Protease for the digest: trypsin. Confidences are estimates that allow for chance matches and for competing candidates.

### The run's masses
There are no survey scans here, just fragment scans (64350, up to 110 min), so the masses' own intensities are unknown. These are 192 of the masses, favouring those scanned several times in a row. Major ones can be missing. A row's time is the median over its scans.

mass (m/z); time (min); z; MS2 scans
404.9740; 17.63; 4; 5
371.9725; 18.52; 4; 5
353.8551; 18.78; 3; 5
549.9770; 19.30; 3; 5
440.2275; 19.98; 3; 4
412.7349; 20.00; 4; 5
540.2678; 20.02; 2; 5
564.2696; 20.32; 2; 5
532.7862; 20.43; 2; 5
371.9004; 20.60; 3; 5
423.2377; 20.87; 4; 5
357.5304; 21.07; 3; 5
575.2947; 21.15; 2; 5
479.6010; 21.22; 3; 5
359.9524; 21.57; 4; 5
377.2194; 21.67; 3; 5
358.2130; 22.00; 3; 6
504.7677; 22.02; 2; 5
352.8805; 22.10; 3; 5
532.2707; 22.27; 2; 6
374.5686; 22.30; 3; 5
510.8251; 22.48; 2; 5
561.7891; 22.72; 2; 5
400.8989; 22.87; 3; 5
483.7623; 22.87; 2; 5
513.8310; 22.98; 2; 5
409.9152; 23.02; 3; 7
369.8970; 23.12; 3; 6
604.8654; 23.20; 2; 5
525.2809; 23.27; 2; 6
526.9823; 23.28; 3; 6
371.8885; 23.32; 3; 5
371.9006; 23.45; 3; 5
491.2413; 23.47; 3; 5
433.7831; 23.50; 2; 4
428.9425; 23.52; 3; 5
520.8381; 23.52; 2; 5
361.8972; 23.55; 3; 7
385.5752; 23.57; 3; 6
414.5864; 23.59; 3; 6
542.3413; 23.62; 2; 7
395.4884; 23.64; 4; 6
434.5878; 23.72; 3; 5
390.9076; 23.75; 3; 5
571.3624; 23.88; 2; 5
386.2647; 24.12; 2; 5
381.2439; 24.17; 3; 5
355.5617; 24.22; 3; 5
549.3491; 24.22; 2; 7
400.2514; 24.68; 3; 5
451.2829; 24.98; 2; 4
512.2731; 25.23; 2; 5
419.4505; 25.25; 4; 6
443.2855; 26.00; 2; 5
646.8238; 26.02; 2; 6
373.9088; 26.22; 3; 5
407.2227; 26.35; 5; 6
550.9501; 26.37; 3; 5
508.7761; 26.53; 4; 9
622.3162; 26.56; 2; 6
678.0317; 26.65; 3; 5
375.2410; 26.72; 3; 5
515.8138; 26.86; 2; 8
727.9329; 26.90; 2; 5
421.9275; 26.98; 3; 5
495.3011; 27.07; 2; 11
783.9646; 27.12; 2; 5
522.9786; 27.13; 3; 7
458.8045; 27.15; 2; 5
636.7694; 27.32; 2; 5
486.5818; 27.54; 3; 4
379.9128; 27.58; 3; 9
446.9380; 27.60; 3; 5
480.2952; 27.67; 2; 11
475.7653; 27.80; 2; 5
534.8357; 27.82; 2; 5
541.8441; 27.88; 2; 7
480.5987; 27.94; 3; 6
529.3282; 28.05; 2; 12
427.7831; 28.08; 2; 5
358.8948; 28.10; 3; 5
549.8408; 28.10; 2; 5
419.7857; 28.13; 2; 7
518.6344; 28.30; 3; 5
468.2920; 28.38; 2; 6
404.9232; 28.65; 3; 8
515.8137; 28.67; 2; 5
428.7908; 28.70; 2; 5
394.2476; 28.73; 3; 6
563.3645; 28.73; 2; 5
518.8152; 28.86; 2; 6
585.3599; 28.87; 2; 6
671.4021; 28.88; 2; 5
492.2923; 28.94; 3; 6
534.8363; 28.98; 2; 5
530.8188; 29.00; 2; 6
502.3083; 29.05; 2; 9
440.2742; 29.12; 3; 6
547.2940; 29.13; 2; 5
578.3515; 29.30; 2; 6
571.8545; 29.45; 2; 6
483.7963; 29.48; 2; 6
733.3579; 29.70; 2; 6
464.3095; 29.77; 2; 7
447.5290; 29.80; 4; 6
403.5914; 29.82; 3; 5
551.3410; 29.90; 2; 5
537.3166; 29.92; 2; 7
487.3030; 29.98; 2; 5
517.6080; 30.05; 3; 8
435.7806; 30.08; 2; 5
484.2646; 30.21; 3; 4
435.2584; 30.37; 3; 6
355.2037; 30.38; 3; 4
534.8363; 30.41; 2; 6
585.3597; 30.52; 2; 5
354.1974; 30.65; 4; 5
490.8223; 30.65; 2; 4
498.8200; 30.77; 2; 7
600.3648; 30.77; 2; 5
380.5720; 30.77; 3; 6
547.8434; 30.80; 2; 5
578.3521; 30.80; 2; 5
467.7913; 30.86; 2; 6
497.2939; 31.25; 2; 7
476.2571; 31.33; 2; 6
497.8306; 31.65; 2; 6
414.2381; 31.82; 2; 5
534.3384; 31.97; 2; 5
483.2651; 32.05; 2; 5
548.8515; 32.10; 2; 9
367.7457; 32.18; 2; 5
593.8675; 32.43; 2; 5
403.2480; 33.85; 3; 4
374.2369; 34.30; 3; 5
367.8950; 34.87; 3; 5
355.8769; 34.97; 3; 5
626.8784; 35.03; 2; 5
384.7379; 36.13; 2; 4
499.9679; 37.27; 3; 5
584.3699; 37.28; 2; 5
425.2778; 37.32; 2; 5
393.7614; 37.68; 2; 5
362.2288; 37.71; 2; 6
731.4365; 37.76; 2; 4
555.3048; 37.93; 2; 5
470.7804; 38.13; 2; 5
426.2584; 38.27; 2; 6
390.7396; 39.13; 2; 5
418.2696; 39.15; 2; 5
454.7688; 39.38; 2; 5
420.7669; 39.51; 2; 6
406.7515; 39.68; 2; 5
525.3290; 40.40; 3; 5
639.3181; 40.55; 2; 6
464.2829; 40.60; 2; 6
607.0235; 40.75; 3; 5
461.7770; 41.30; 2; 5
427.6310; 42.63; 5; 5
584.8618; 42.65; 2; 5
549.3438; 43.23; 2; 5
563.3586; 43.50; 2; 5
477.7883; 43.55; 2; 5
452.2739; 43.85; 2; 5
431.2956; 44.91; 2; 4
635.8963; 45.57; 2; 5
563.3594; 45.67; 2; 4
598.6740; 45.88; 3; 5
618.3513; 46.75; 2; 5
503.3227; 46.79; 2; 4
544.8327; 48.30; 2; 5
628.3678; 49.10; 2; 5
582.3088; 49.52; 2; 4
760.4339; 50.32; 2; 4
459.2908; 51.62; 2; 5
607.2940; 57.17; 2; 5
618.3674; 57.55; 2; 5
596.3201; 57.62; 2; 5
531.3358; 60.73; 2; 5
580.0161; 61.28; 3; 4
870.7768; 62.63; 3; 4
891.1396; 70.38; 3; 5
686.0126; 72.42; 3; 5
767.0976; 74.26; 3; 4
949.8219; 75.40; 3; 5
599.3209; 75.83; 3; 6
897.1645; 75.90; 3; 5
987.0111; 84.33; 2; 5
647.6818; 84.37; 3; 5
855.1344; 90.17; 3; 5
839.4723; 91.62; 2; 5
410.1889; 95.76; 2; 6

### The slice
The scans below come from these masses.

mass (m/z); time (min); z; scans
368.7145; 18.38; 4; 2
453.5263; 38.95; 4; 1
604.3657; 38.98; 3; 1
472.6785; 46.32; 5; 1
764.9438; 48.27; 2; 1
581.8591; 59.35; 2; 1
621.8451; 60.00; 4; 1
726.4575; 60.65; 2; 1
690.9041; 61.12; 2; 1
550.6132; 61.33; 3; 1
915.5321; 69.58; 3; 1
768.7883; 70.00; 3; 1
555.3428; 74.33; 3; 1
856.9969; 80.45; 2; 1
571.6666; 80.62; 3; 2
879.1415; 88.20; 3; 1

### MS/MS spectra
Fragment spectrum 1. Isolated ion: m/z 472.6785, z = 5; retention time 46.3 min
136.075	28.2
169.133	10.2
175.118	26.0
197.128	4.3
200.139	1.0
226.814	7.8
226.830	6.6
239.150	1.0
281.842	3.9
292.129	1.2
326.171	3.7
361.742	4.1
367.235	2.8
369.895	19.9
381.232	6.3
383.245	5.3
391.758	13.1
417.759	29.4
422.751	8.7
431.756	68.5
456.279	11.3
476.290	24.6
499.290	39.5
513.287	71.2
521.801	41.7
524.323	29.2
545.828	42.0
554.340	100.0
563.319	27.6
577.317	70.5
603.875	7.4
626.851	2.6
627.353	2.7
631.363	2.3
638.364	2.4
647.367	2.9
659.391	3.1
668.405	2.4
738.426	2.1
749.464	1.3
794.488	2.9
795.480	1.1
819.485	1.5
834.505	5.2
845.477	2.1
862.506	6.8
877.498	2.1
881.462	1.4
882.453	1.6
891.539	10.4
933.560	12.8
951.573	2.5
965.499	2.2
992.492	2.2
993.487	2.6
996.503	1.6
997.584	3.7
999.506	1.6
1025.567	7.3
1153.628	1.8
Possible identities:
#1 (+304.21)-RVGGSTYQVPVEVRPVRR [90%]
Explained peaks: 136.075 is imm. Y; 169.133 is int VP-28; 175.118 is y1; 197.128 is int VP; 292.129 is int YQ; 326.171 is int PVE; 369.895 is y9^3; 381.232 is b5^2; 383.245 is y6-17^2; 391.758 is y6^2; 422.751 is b6-18^2; 431.756 is b6^2; 456.279 is y7^2; 513.287 is b7^2; 545.828 is y9-17^2; 554.340 is y9^2; 577.317 is b8^2; 603.875 is y10^2; 626.851 is b9^2; 627.353 is b9^2+i; 659.391 is y11-17^2; 834.505 is a6; 845.477 is b6-17; 862.506 is b6; 1025.567 is b7; 1153.628 is b8

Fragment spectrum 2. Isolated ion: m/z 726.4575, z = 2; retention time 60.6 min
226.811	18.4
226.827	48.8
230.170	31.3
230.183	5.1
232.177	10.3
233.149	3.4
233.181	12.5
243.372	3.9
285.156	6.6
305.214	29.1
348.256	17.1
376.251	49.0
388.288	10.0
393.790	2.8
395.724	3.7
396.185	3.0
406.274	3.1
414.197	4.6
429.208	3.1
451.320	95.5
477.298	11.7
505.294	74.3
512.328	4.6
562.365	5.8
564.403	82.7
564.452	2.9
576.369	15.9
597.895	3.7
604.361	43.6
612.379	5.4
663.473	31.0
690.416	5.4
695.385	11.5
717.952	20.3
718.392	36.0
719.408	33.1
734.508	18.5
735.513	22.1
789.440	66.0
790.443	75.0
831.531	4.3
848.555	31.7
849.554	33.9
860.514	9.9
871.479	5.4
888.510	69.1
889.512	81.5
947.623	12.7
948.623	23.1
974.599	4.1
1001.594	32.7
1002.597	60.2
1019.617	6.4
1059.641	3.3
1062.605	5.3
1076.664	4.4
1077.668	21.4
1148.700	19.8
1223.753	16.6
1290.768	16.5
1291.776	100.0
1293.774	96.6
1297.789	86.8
Possible identities:
#1 (+304.21)-AEVNAVLK(+304.21) [99%]
Explained peaks: 285.156 is int VNA; 305.214 is intact tag; 348.256 is a1; 376.251 is b1; 414.197 is int EVNA; 451.320 is y1; 477.298 is a2; 505.294 is b2; 564.403 is y2; 576.369 is a3; 604.361 is b3; 663.473 is y3; 734.508 is y4; 789.440 is b5; 831.531 is y5-17; 848.555 is y5; 849.554 is y5+i; 860.514 is a6; 871.479 is b6-17; 888.510 is b6; 947.623 is y6; 1001.594 is b7; 1059.641 is y7-17; 1076.664 is y7

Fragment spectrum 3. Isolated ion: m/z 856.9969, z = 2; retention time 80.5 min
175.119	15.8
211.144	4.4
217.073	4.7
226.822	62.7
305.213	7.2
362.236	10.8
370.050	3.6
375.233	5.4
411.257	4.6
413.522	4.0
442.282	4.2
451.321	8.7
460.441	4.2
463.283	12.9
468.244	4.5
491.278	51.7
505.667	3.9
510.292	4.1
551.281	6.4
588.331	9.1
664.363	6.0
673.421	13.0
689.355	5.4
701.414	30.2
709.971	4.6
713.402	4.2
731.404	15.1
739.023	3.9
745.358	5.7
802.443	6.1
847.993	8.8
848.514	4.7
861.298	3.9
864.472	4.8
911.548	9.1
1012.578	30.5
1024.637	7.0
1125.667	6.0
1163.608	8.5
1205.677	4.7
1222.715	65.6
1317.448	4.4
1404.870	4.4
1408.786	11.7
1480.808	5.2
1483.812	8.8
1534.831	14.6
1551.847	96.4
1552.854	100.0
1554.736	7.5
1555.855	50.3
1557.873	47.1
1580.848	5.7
Possible identities:
#1 (+304.21)-GEPLPLLSQVAER [99%]
Explained peaks: 175.119 is y1; 305.213 is intact tag; 362.236 is b1; 411.257 is int PLLS; 463.283 is a2; 491.278 is b2; 588.331 is b3; 673.421 is a4; 689.355 is y6; 701.414 is b4; 802.443 is y7; 847.993 is p-18^2; 911.548 is b6; 1012.578 is y9; 1024.637 is b7; 1125.667 is y10; 1205.677 is y11-17; 1222.715 is y11
Likely co-fragmented peptide: (+304.21)-MDLFGDQVESLR, 2+, precursor 857.44. Ions: 375.233 is y3; 551.281 is b2; 664.363 is b3; 731.404 is y6; 1163.608 is y10

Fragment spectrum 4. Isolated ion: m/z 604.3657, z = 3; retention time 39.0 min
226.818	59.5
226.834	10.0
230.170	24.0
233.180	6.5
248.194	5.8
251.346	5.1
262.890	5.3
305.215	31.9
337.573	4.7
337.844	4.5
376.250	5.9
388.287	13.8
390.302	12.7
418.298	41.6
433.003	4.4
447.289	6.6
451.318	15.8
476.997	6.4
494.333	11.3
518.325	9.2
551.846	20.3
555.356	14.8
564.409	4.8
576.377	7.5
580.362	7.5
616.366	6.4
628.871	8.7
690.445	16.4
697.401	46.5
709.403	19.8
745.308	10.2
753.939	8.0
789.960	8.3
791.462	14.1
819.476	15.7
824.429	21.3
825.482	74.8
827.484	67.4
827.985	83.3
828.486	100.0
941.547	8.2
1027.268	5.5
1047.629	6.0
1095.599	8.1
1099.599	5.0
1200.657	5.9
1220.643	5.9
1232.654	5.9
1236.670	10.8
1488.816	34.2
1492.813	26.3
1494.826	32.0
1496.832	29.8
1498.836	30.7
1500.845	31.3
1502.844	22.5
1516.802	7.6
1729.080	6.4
Possible identities:
#1 (+304.21)-LHK(+304.21)DEEK(+304.21) [99%]
Explained peaks: 305.215 is intact tag; 390.302 is a1; 418.298 is b1; 451.318 is y1; 494.333 is b3^2; 551.846 is b4^2; 555.356 is b2; 580.362 is y2; 616.366 is b5^2; 628.871 is y5^2; 697.401 is y6^2; 709.403 is y3; 824.429 is y4

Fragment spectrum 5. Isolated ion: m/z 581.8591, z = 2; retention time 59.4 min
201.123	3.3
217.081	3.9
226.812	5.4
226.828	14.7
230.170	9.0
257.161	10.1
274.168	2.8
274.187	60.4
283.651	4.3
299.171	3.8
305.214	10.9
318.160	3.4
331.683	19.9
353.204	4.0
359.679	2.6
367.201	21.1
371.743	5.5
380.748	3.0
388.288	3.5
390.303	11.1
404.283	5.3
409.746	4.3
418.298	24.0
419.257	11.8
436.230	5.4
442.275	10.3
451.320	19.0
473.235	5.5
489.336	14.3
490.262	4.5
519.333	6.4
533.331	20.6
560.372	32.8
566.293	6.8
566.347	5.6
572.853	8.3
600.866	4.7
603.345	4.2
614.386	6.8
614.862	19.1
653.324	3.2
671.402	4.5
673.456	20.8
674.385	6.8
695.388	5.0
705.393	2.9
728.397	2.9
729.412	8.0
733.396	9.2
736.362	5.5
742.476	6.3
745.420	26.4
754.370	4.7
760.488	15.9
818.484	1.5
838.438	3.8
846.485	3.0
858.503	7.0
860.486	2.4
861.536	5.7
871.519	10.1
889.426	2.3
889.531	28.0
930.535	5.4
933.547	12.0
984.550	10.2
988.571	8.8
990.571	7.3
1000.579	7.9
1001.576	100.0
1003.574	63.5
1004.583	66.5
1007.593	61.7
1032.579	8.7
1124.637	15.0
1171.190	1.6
Possible identities:
#1 (+304.21)-IAAISEVR [99%]
Explained peaks: 257.161 is y2-17; 274.187 is y2; 305.214 is intact tag; 390.303 is a1; 418.298 is b1; 473.235 is y4-17; 489.336 is b2; 490.262 is y4; 560.372 is b3; 572.853 is p-18^2; 603.345 is y5; 673.456 is b4; 674.385 is y6; 728.397 is y7-17; 742.476 is b5-18; 745.420 is y7; 760.488 is b5; 861.536 is a6; 871.519 is b6-18; 889.531 is b6

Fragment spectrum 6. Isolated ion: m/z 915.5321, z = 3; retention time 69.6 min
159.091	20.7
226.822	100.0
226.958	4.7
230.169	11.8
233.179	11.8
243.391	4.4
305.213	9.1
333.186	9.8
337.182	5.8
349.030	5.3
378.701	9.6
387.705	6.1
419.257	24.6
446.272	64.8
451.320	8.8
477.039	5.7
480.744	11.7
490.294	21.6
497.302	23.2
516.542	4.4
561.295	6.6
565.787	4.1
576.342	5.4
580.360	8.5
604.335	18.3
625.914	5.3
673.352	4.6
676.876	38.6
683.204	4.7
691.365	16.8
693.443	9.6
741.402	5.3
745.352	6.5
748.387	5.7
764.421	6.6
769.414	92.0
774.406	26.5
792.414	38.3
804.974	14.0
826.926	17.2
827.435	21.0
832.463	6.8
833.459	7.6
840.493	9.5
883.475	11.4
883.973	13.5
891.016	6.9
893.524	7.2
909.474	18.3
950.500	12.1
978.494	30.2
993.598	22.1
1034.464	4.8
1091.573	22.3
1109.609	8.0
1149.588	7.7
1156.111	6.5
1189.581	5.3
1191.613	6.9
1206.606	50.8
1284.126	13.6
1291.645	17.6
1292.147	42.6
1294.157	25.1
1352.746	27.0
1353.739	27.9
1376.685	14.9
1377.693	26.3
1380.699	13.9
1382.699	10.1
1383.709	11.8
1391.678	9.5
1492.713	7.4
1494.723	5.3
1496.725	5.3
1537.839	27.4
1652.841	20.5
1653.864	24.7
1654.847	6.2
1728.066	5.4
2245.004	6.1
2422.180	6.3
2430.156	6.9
Possible identities:
#1 (+304.21)-K(+304.21)VTVTIGDDAATAAEIEK(+304.21) [90%]
Explained peaks: 305.213 is intact tag; 451.320 is y1; 580.360 is y2; 625.914 is b6^2; 693.443 is y3; 804.974 is b10^2; 840.493 is b11^2; 891.016 is b12^2; 893.524 is y5

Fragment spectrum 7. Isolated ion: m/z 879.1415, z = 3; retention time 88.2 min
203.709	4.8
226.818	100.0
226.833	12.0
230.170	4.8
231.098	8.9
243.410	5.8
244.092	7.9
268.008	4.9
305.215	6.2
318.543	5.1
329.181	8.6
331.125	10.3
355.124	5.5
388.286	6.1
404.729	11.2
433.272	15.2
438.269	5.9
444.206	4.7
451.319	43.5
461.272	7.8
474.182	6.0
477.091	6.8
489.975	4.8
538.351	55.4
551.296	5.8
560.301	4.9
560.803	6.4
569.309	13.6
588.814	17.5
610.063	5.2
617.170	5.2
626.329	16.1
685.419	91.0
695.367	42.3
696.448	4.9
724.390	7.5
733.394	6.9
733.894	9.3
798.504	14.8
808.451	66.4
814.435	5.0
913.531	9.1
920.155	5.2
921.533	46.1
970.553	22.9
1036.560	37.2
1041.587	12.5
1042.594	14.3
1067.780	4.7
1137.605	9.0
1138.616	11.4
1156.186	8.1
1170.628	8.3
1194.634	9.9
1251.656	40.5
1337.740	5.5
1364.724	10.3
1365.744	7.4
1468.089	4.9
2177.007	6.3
Possible identities:
#1 (+304.21)-QFDLIDTGGITEAGDIFSK(+304.21) [99%]
Explained peaks: 231.098 is int TE; 244.092 is int AGD; 305.215 is intact tag; 329.181 is int TGGI; 331.125 is int DTGG; 433.272 is b1; 451.319 is y1; 538.351 is y2; 685.419 is y3; 695.367 is b3; 798.504 is y4; 808.451 is b4; 913.531 is y5; 921.533 is b5; 970.553 is y6; 1036.560 is b6; 1041.587 is y7; 1042.594 is y7+i; 1137.605 is b7; 1138.616 is b7+i; 1170.628 is y8; 1194.634 is b8; 1251.656 is b9; 1364.724 is b10

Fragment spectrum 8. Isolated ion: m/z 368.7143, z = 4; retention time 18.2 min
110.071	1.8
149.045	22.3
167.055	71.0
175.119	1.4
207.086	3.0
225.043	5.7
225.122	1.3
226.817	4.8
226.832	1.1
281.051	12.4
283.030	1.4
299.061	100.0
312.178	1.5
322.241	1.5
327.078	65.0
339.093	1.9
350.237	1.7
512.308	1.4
Possible identities:
#1 (+304.21)-GK(+304.21)NDHHR [90%]
Explained peaks: 110.071 is imm. H; 175.119 is y1; 225.122 is y3^2; 312.178 is y2; 512.308 is b4^2

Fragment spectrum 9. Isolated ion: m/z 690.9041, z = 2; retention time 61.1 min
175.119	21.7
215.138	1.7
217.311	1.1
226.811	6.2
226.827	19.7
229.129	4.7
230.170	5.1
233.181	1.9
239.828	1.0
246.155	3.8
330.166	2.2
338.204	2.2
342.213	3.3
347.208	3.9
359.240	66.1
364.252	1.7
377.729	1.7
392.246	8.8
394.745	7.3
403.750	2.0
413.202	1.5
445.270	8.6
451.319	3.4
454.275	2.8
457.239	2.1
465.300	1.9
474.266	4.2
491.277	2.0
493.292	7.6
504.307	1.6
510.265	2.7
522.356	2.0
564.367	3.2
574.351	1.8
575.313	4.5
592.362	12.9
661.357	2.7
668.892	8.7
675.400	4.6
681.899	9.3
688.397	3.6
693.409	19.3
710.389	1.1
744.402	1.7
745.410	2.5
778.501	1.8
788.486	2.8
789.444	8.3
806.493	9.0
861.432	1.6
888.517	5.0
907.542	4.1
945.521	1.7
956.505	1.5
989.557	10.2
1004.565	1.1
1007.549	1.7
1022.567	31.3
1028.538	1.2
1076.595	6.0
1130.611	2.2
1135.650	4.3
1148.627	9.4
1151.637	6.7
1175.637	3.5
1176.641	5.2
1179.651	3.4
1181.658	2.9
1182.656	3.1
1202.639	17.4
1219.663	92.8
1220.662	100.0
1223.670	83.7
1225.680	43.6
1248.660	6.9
Possible identities:
#1 (+304.21)-STVTITDLAR [99%]
Explained peaks: 175.119 is y1; 229.129 is y2-17; 246.155 is y2; 330.166 is int ITD; 342.213 is y3-17; 359.240 is y3; 364.252 is a1; 392.246 is b1; 457.239 is y4-17; 465.300 is a2; 474.266 is y4; 493.292 is b2; 564.367 is a3; 574.351 is b3-18; 575.313 is y5; 592.362 is b3; 675.400 is b4-18; 681.899 is p-18^2; 688.397 is y6; 693.409 is b4; 778.501 is a5; 788.486 is b5-18; 789.444 is y7; 806.493 is b5; 888.517 is y8; 907.542 is b6; 989.557 is y9; 1004.565 is b7-18; 1022.567 is b7; 1135.650 is b8

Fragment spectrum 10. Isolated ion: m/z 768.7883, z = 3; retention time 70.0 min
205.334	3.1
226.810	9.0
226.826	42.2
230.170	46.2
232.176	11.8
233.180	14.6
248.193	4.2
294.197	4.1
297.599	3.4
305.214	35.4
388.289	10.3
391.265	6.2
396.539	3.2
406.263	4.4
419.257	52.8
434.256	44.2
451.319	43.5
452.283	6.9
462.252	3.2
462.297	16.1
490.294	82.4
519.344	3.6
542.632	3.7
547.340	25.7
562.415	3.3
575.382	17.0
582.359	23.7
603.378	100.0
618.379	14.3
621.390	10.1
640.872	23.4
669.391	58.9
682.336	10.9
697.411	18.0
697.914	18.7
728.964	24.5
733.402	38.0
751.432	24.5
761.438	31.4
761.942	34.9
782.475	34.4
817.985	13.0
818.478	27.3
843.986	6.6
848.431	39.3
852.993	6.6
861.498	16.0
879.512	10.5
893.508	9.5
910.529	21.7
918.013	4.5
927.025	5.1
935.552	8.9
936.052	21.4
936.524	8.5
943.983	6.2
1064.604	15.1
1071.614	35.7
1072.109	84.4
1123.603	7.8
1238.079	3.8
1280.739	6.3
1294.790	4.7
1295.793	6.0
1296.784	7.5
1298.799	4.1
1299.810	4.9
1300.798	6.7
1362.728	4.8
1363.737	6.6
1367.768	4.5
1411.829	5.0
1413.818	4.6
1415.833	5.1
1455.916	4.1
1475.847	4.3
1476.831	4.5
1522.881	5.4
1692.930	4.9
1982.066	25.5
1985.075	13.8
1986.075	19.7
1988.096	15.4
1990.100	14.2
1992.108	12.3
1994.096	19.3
Possible identities:
#1 (+304.21)-EIADDK(+304.21)LQLSMK(+304.21) with an M+1 precursor [99%]
Explained peaks: 305.214 is intact tag; 406.263 is a1; 434.256 is b1; 451.319 is y1; 519.344 is a2; 547.340 is b2; 582.359 is y2; 618.379 is b3; 640.872 is b6^2; 669.391 is y3; 697.411 is b7^2; 697.914 is b7^2+i; 733.402 is b4; 761.438 is b8^2; 761.942 is b8^2+i; 782.475 is y4; 817.985 is b9^2; 848.431 is b5; 852.993 is b10-17^2; 861.498 is b10^2; 893.508 is y5-17; 910.529 is y5; 918.013 is b11-18^2; 927.025 is b11^2; 935.552 is y11^2; 936.052 is y11^2+i; 1280.739 is b6; 1455.916 is y7

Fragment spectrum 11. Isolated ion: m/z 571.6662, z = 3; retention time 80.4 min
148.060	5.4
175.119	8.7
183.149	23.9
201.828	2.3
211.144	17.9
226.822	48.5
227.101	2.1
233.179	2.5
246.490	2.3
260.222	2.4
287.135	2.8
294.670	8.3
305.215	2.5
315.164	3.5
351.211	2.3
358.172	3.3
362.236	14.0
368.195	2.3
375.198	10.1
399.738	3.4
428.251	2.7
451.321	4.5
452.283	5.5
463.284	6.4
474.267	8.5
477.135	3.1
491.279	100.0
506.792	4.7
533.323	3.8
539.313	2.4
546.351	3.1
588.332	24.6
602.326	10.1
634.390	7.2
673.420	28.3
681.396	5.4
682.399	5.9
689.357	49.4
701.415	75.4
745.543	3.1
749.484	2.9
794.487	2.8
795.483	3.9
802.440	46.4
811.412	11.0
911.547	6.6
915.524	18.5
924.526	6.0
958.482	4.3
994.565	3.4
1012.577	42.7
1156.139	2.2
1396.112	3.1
Same neutral mass as scan 3, at another charge and at about the same time. Shared peaks include scan 3's b2, b3, b4, b6, y1, y6, y7 and y9.
Possible identities:
#1 (+304.21)-GEPLPLLSQVAER [99%]
Explained peaks: 175.119 is y1; 183.149 is int PL-28; 211.144 is int PL; 227.101 is int EP; 287.135 is y2-17; 305.215 is intact tag; 315.164 is int SQV; 358.172 is y3-17; 362.236 is b1; 375.198 is y3; 428.251 is int LSQV; 463.284 is a2; 474.267 is y4; 491.279 is b2; 506.792 is y9^2; 588.332 is b3; 602.326 is y5; 673.420 is a4; 689.357 is y6; 701.415 is b4; 802.440 is y7; 911.547 is b6; 915.524 is y8; 994.565 is y9-18; 1012.577 is y9

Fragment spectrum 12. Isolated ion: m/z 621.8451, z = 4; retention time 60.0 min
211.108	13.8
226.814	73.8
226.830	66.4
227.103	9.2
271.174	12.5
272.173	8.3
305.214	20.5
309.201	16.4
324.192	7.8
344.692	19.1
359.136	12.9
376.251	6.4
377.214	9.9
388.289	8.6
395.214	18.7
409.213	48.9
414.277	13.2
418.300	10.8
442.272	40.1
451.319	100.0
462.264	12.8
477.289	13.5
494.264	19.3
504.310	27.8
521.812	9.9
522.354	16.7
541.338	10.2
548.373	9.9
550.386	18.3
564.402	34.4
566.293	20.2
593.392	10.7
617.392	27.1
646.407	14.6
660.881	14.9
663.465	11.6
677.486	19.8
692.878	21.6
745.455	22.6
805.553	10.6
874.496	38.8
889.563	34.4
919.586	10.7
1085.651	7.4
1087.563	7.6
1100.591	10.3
Possible identities:
#1 (+304.21)-HVM(+15.99)ELGIPNM(+15.99)HPELVK(+304.21) [99%]
Explained peaks: 271.174 is b2^2; 305.214 is intact tag; 344.692 is b3^2; 359.136 is int PNM(+15.99); 409.213 is b4^2; 414.277 is a1; 442.272 is b1; 451.319 is y1; 494.264 is b6^2; 541.338 is b2; 550.386 is y2; 660.881 is y9-64^2; 663.465 is y3; 692.878 is y9^2; 889.563 is y5

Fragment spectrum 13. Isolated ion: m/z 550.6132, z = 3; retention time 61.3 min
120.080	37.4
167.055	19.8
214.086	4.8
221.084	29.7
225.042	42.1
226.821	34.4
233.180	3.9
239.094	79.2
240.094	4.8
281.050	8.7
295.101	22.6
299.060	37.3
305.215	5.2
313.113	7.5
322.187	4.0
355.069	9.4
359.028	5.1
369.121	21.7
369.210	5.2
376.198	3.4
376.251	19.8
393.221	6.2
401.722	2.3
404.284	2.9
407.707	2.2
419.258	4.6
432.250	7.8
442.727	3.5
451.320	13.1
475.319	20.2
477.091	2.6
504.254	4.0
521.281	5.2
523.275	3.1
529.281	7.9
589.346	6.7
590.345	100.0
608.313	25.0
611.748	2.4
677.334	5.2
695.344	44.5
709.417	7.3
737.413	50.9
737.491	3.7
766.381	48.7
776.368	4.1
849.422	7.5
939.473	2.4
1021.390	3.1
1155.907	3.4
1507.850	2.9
Possible identities:
#1 (+304.21)-AVDFM(+15.99)ASSQAFR [99%]
Explained peaks: 120.080 is imm. F; 305.215 is intact tag; 322.187 is y2; 376.198 is y3-17; 376.251 is b1; 393.221 is y3; 475.319 is b2; 504.254 is y4-17; 521.281 is y4; 529.281 is p-64^3; 590.345 is b3; 608.313 is y5; 677.334 is y6-18; 695.344 is y6; 709.417 is a4; 737.413 is b4; 766.381 is y7; 849.422 is y8-64

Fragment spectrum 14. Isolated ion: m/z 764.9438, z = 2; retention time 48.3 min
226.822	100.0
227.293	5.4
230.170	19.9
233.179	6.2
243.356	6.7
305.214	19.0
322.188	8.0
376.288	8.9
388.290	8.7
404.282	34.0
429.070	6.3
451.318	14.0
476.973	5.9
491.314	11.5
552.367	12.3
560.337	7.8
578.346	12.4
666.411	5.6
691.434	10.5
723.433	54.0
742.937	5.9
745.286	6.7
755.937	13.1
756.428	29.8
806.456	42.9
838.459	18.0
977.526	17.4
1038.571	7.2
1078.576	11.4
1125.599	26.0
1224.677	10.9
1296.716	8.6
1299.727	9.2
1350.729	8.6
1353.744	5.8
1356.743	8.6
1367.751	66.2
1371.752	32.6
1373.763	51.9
Possible identities:
#1 (+304.21)-VSSIDGNTK(+304.21) [99%]
Explained peaks: 305.214 is intact tag; 376.288 is a1; 404.282 is b1; 451.318 is y1; 491.314 is b2; 552.367 is y2; 560.337 is b3-18; 578.346 is b3; 666.411 is y3; 691.434 is b4; 723.433 is y4; 755.937 is p-18^2; 756.428 is p-17^2; 806.456 is b5; 838.459 is y5; 977.526 is b7; 1038.571 is y7; 1078.576 is b8; 1125.599 is y8

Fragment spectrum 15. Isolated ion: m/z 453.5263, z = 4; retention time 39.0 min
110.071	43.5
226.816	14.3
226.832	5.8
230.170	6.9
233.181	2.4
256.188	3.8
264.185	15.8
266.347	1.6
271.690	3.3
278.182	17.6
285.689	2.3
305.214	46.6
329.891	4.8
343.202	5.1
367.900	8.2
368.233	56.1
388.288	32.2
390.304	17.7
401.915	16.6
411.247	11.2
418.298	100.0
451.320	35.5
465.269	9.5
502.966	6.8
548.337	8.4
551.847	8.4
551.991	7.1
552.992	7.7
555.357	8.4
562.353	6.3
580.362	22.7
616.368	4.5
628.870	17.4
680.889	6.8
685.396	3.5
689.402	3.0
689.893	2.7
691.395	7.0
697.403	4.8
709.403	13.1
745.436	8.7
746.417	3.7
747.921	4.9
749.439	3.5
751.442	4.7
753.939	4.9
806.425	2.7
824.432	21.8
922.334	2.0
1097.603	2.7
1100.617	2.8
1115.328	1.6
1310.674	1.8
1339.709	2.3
The same neutral mass as scan 4, at another charge and at about the same time. The peaks in common include that scan's b4^2, b5^2, y1, y2, y3, y4, y5^2 and y6^2.
Possible identities:
#1 (+304.21)-LHK(+304.21)DEEK(+304.21) [99%]
Explained peaks: 110.071 is imm. H; 278.182 is b2^2; 305.214 is intact tag; 329.891 is b3^3; 368.233 is b4^3; 390.304 is a1; 411.247 is b5^3; 418.298 is b1; 451.320 is y1; 465.269 is y6^3; 548.337 is int K(+304.21)D; 551.847 is b4^2; 555.357 is b2; 562.353 is y2-18; 580.362 is y2; 616.368 is b5^2; 628.870 is y5^2; 680.889 is b6^2; 685.396 is int HK(+304.21)D; 691.395 is y3-18; 697.403 is y6^2; 709.403 is y3; 806.425 is y4-18; 824.432 is y4

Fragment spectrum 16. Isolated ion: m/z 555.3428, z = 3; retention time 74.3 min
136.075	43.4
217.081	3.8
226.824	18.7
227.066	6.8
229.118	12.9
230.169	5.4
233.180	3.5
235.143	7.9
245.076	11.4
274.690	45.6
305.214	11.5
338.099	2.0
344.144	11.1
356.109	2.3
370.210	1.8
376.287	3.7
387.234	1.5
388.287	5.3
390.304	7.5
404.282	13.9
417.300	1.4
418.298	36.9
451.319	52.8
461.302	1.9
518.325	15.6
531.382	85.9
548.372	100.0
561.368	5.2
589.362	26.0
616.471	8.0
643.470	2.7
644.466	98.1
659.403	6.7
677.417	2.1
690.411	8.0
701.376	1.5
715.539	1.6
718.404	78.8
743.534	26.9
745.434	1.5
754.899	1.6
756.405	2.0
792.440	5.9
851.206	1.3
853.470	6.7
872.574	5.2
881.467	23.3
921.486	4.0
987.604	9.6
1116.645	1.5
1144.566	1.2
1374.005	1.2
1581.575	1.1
Possible identities:
#1 (+304.21)-ILIVEDEPK(+304.21) [99%]
Explained peaks: 217.081 is int ED-28; 227.066 is int ED-18; 229.118 is int VE; 245.076 is int ED; 274.690 is y2^2; 305.214 is intact tag; 344.144 is int VED; 390.304 is a1; 418.298 is b1; 451.319 is y1; 531.382 is b2; 548.372 is y2; 616.471 is a3; 644.466 is b3; 659.403 is y3-18; 677.417 is y3; 715.539 is a4; 743.534 is b4; 792.440 is y4; 872.574 is b5; 921.486 is y5; 987.604 is b6; 1116.645 is b7

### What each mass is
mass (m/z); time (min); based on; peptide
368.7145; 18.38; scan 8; (+304.21)-GK(+304.21)NDHHR
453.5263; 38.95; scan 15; (+304.21)-LHK(+304.21)DEEK(+304.21)
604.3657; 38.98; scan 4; (+304.21)-LHK(+304.21)DEEK(+304.21)
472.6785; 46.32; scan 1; (+304.21)-RVGGSTYQVPVEVRPVRR
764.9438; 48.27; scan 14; (+304.21)-VSSIDGNTK(+304.21)
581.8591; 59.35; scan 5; (+304.21)-IAAISEVR
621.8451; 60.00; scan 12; (+304.21)-HVM(+15.99)ELGIPNM(+15.99)HPELVK(+304.21)
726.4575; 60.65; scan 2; (+304.21)-AEVNAVLK(+304.21)
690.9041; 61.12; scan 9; (+304.21)-STVTITDLAR
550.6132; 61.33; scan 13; (+304.21)-AVDFM(+15.99)ASSQAFR
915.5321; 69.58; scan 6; (+304.21)-K(+304.21)VTVTIGDDAATAAEIEK(+304.21)
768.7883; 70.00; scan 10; (+304.21)-EIADDK(+304.21)LQLSMK(+304.21) with an M+1 precursor
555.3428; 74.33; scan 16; (+304.21)-ILIVEDEPK(+304.21)
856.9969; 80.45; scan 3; (+304.21)-GEPLPLLSQVAER
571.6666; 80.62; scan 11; (+304.21)-GEPLPLLSQVAER
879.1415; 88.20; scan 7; (+304.21)-QFDLIDTGGITEAGDIFSK(+304.21)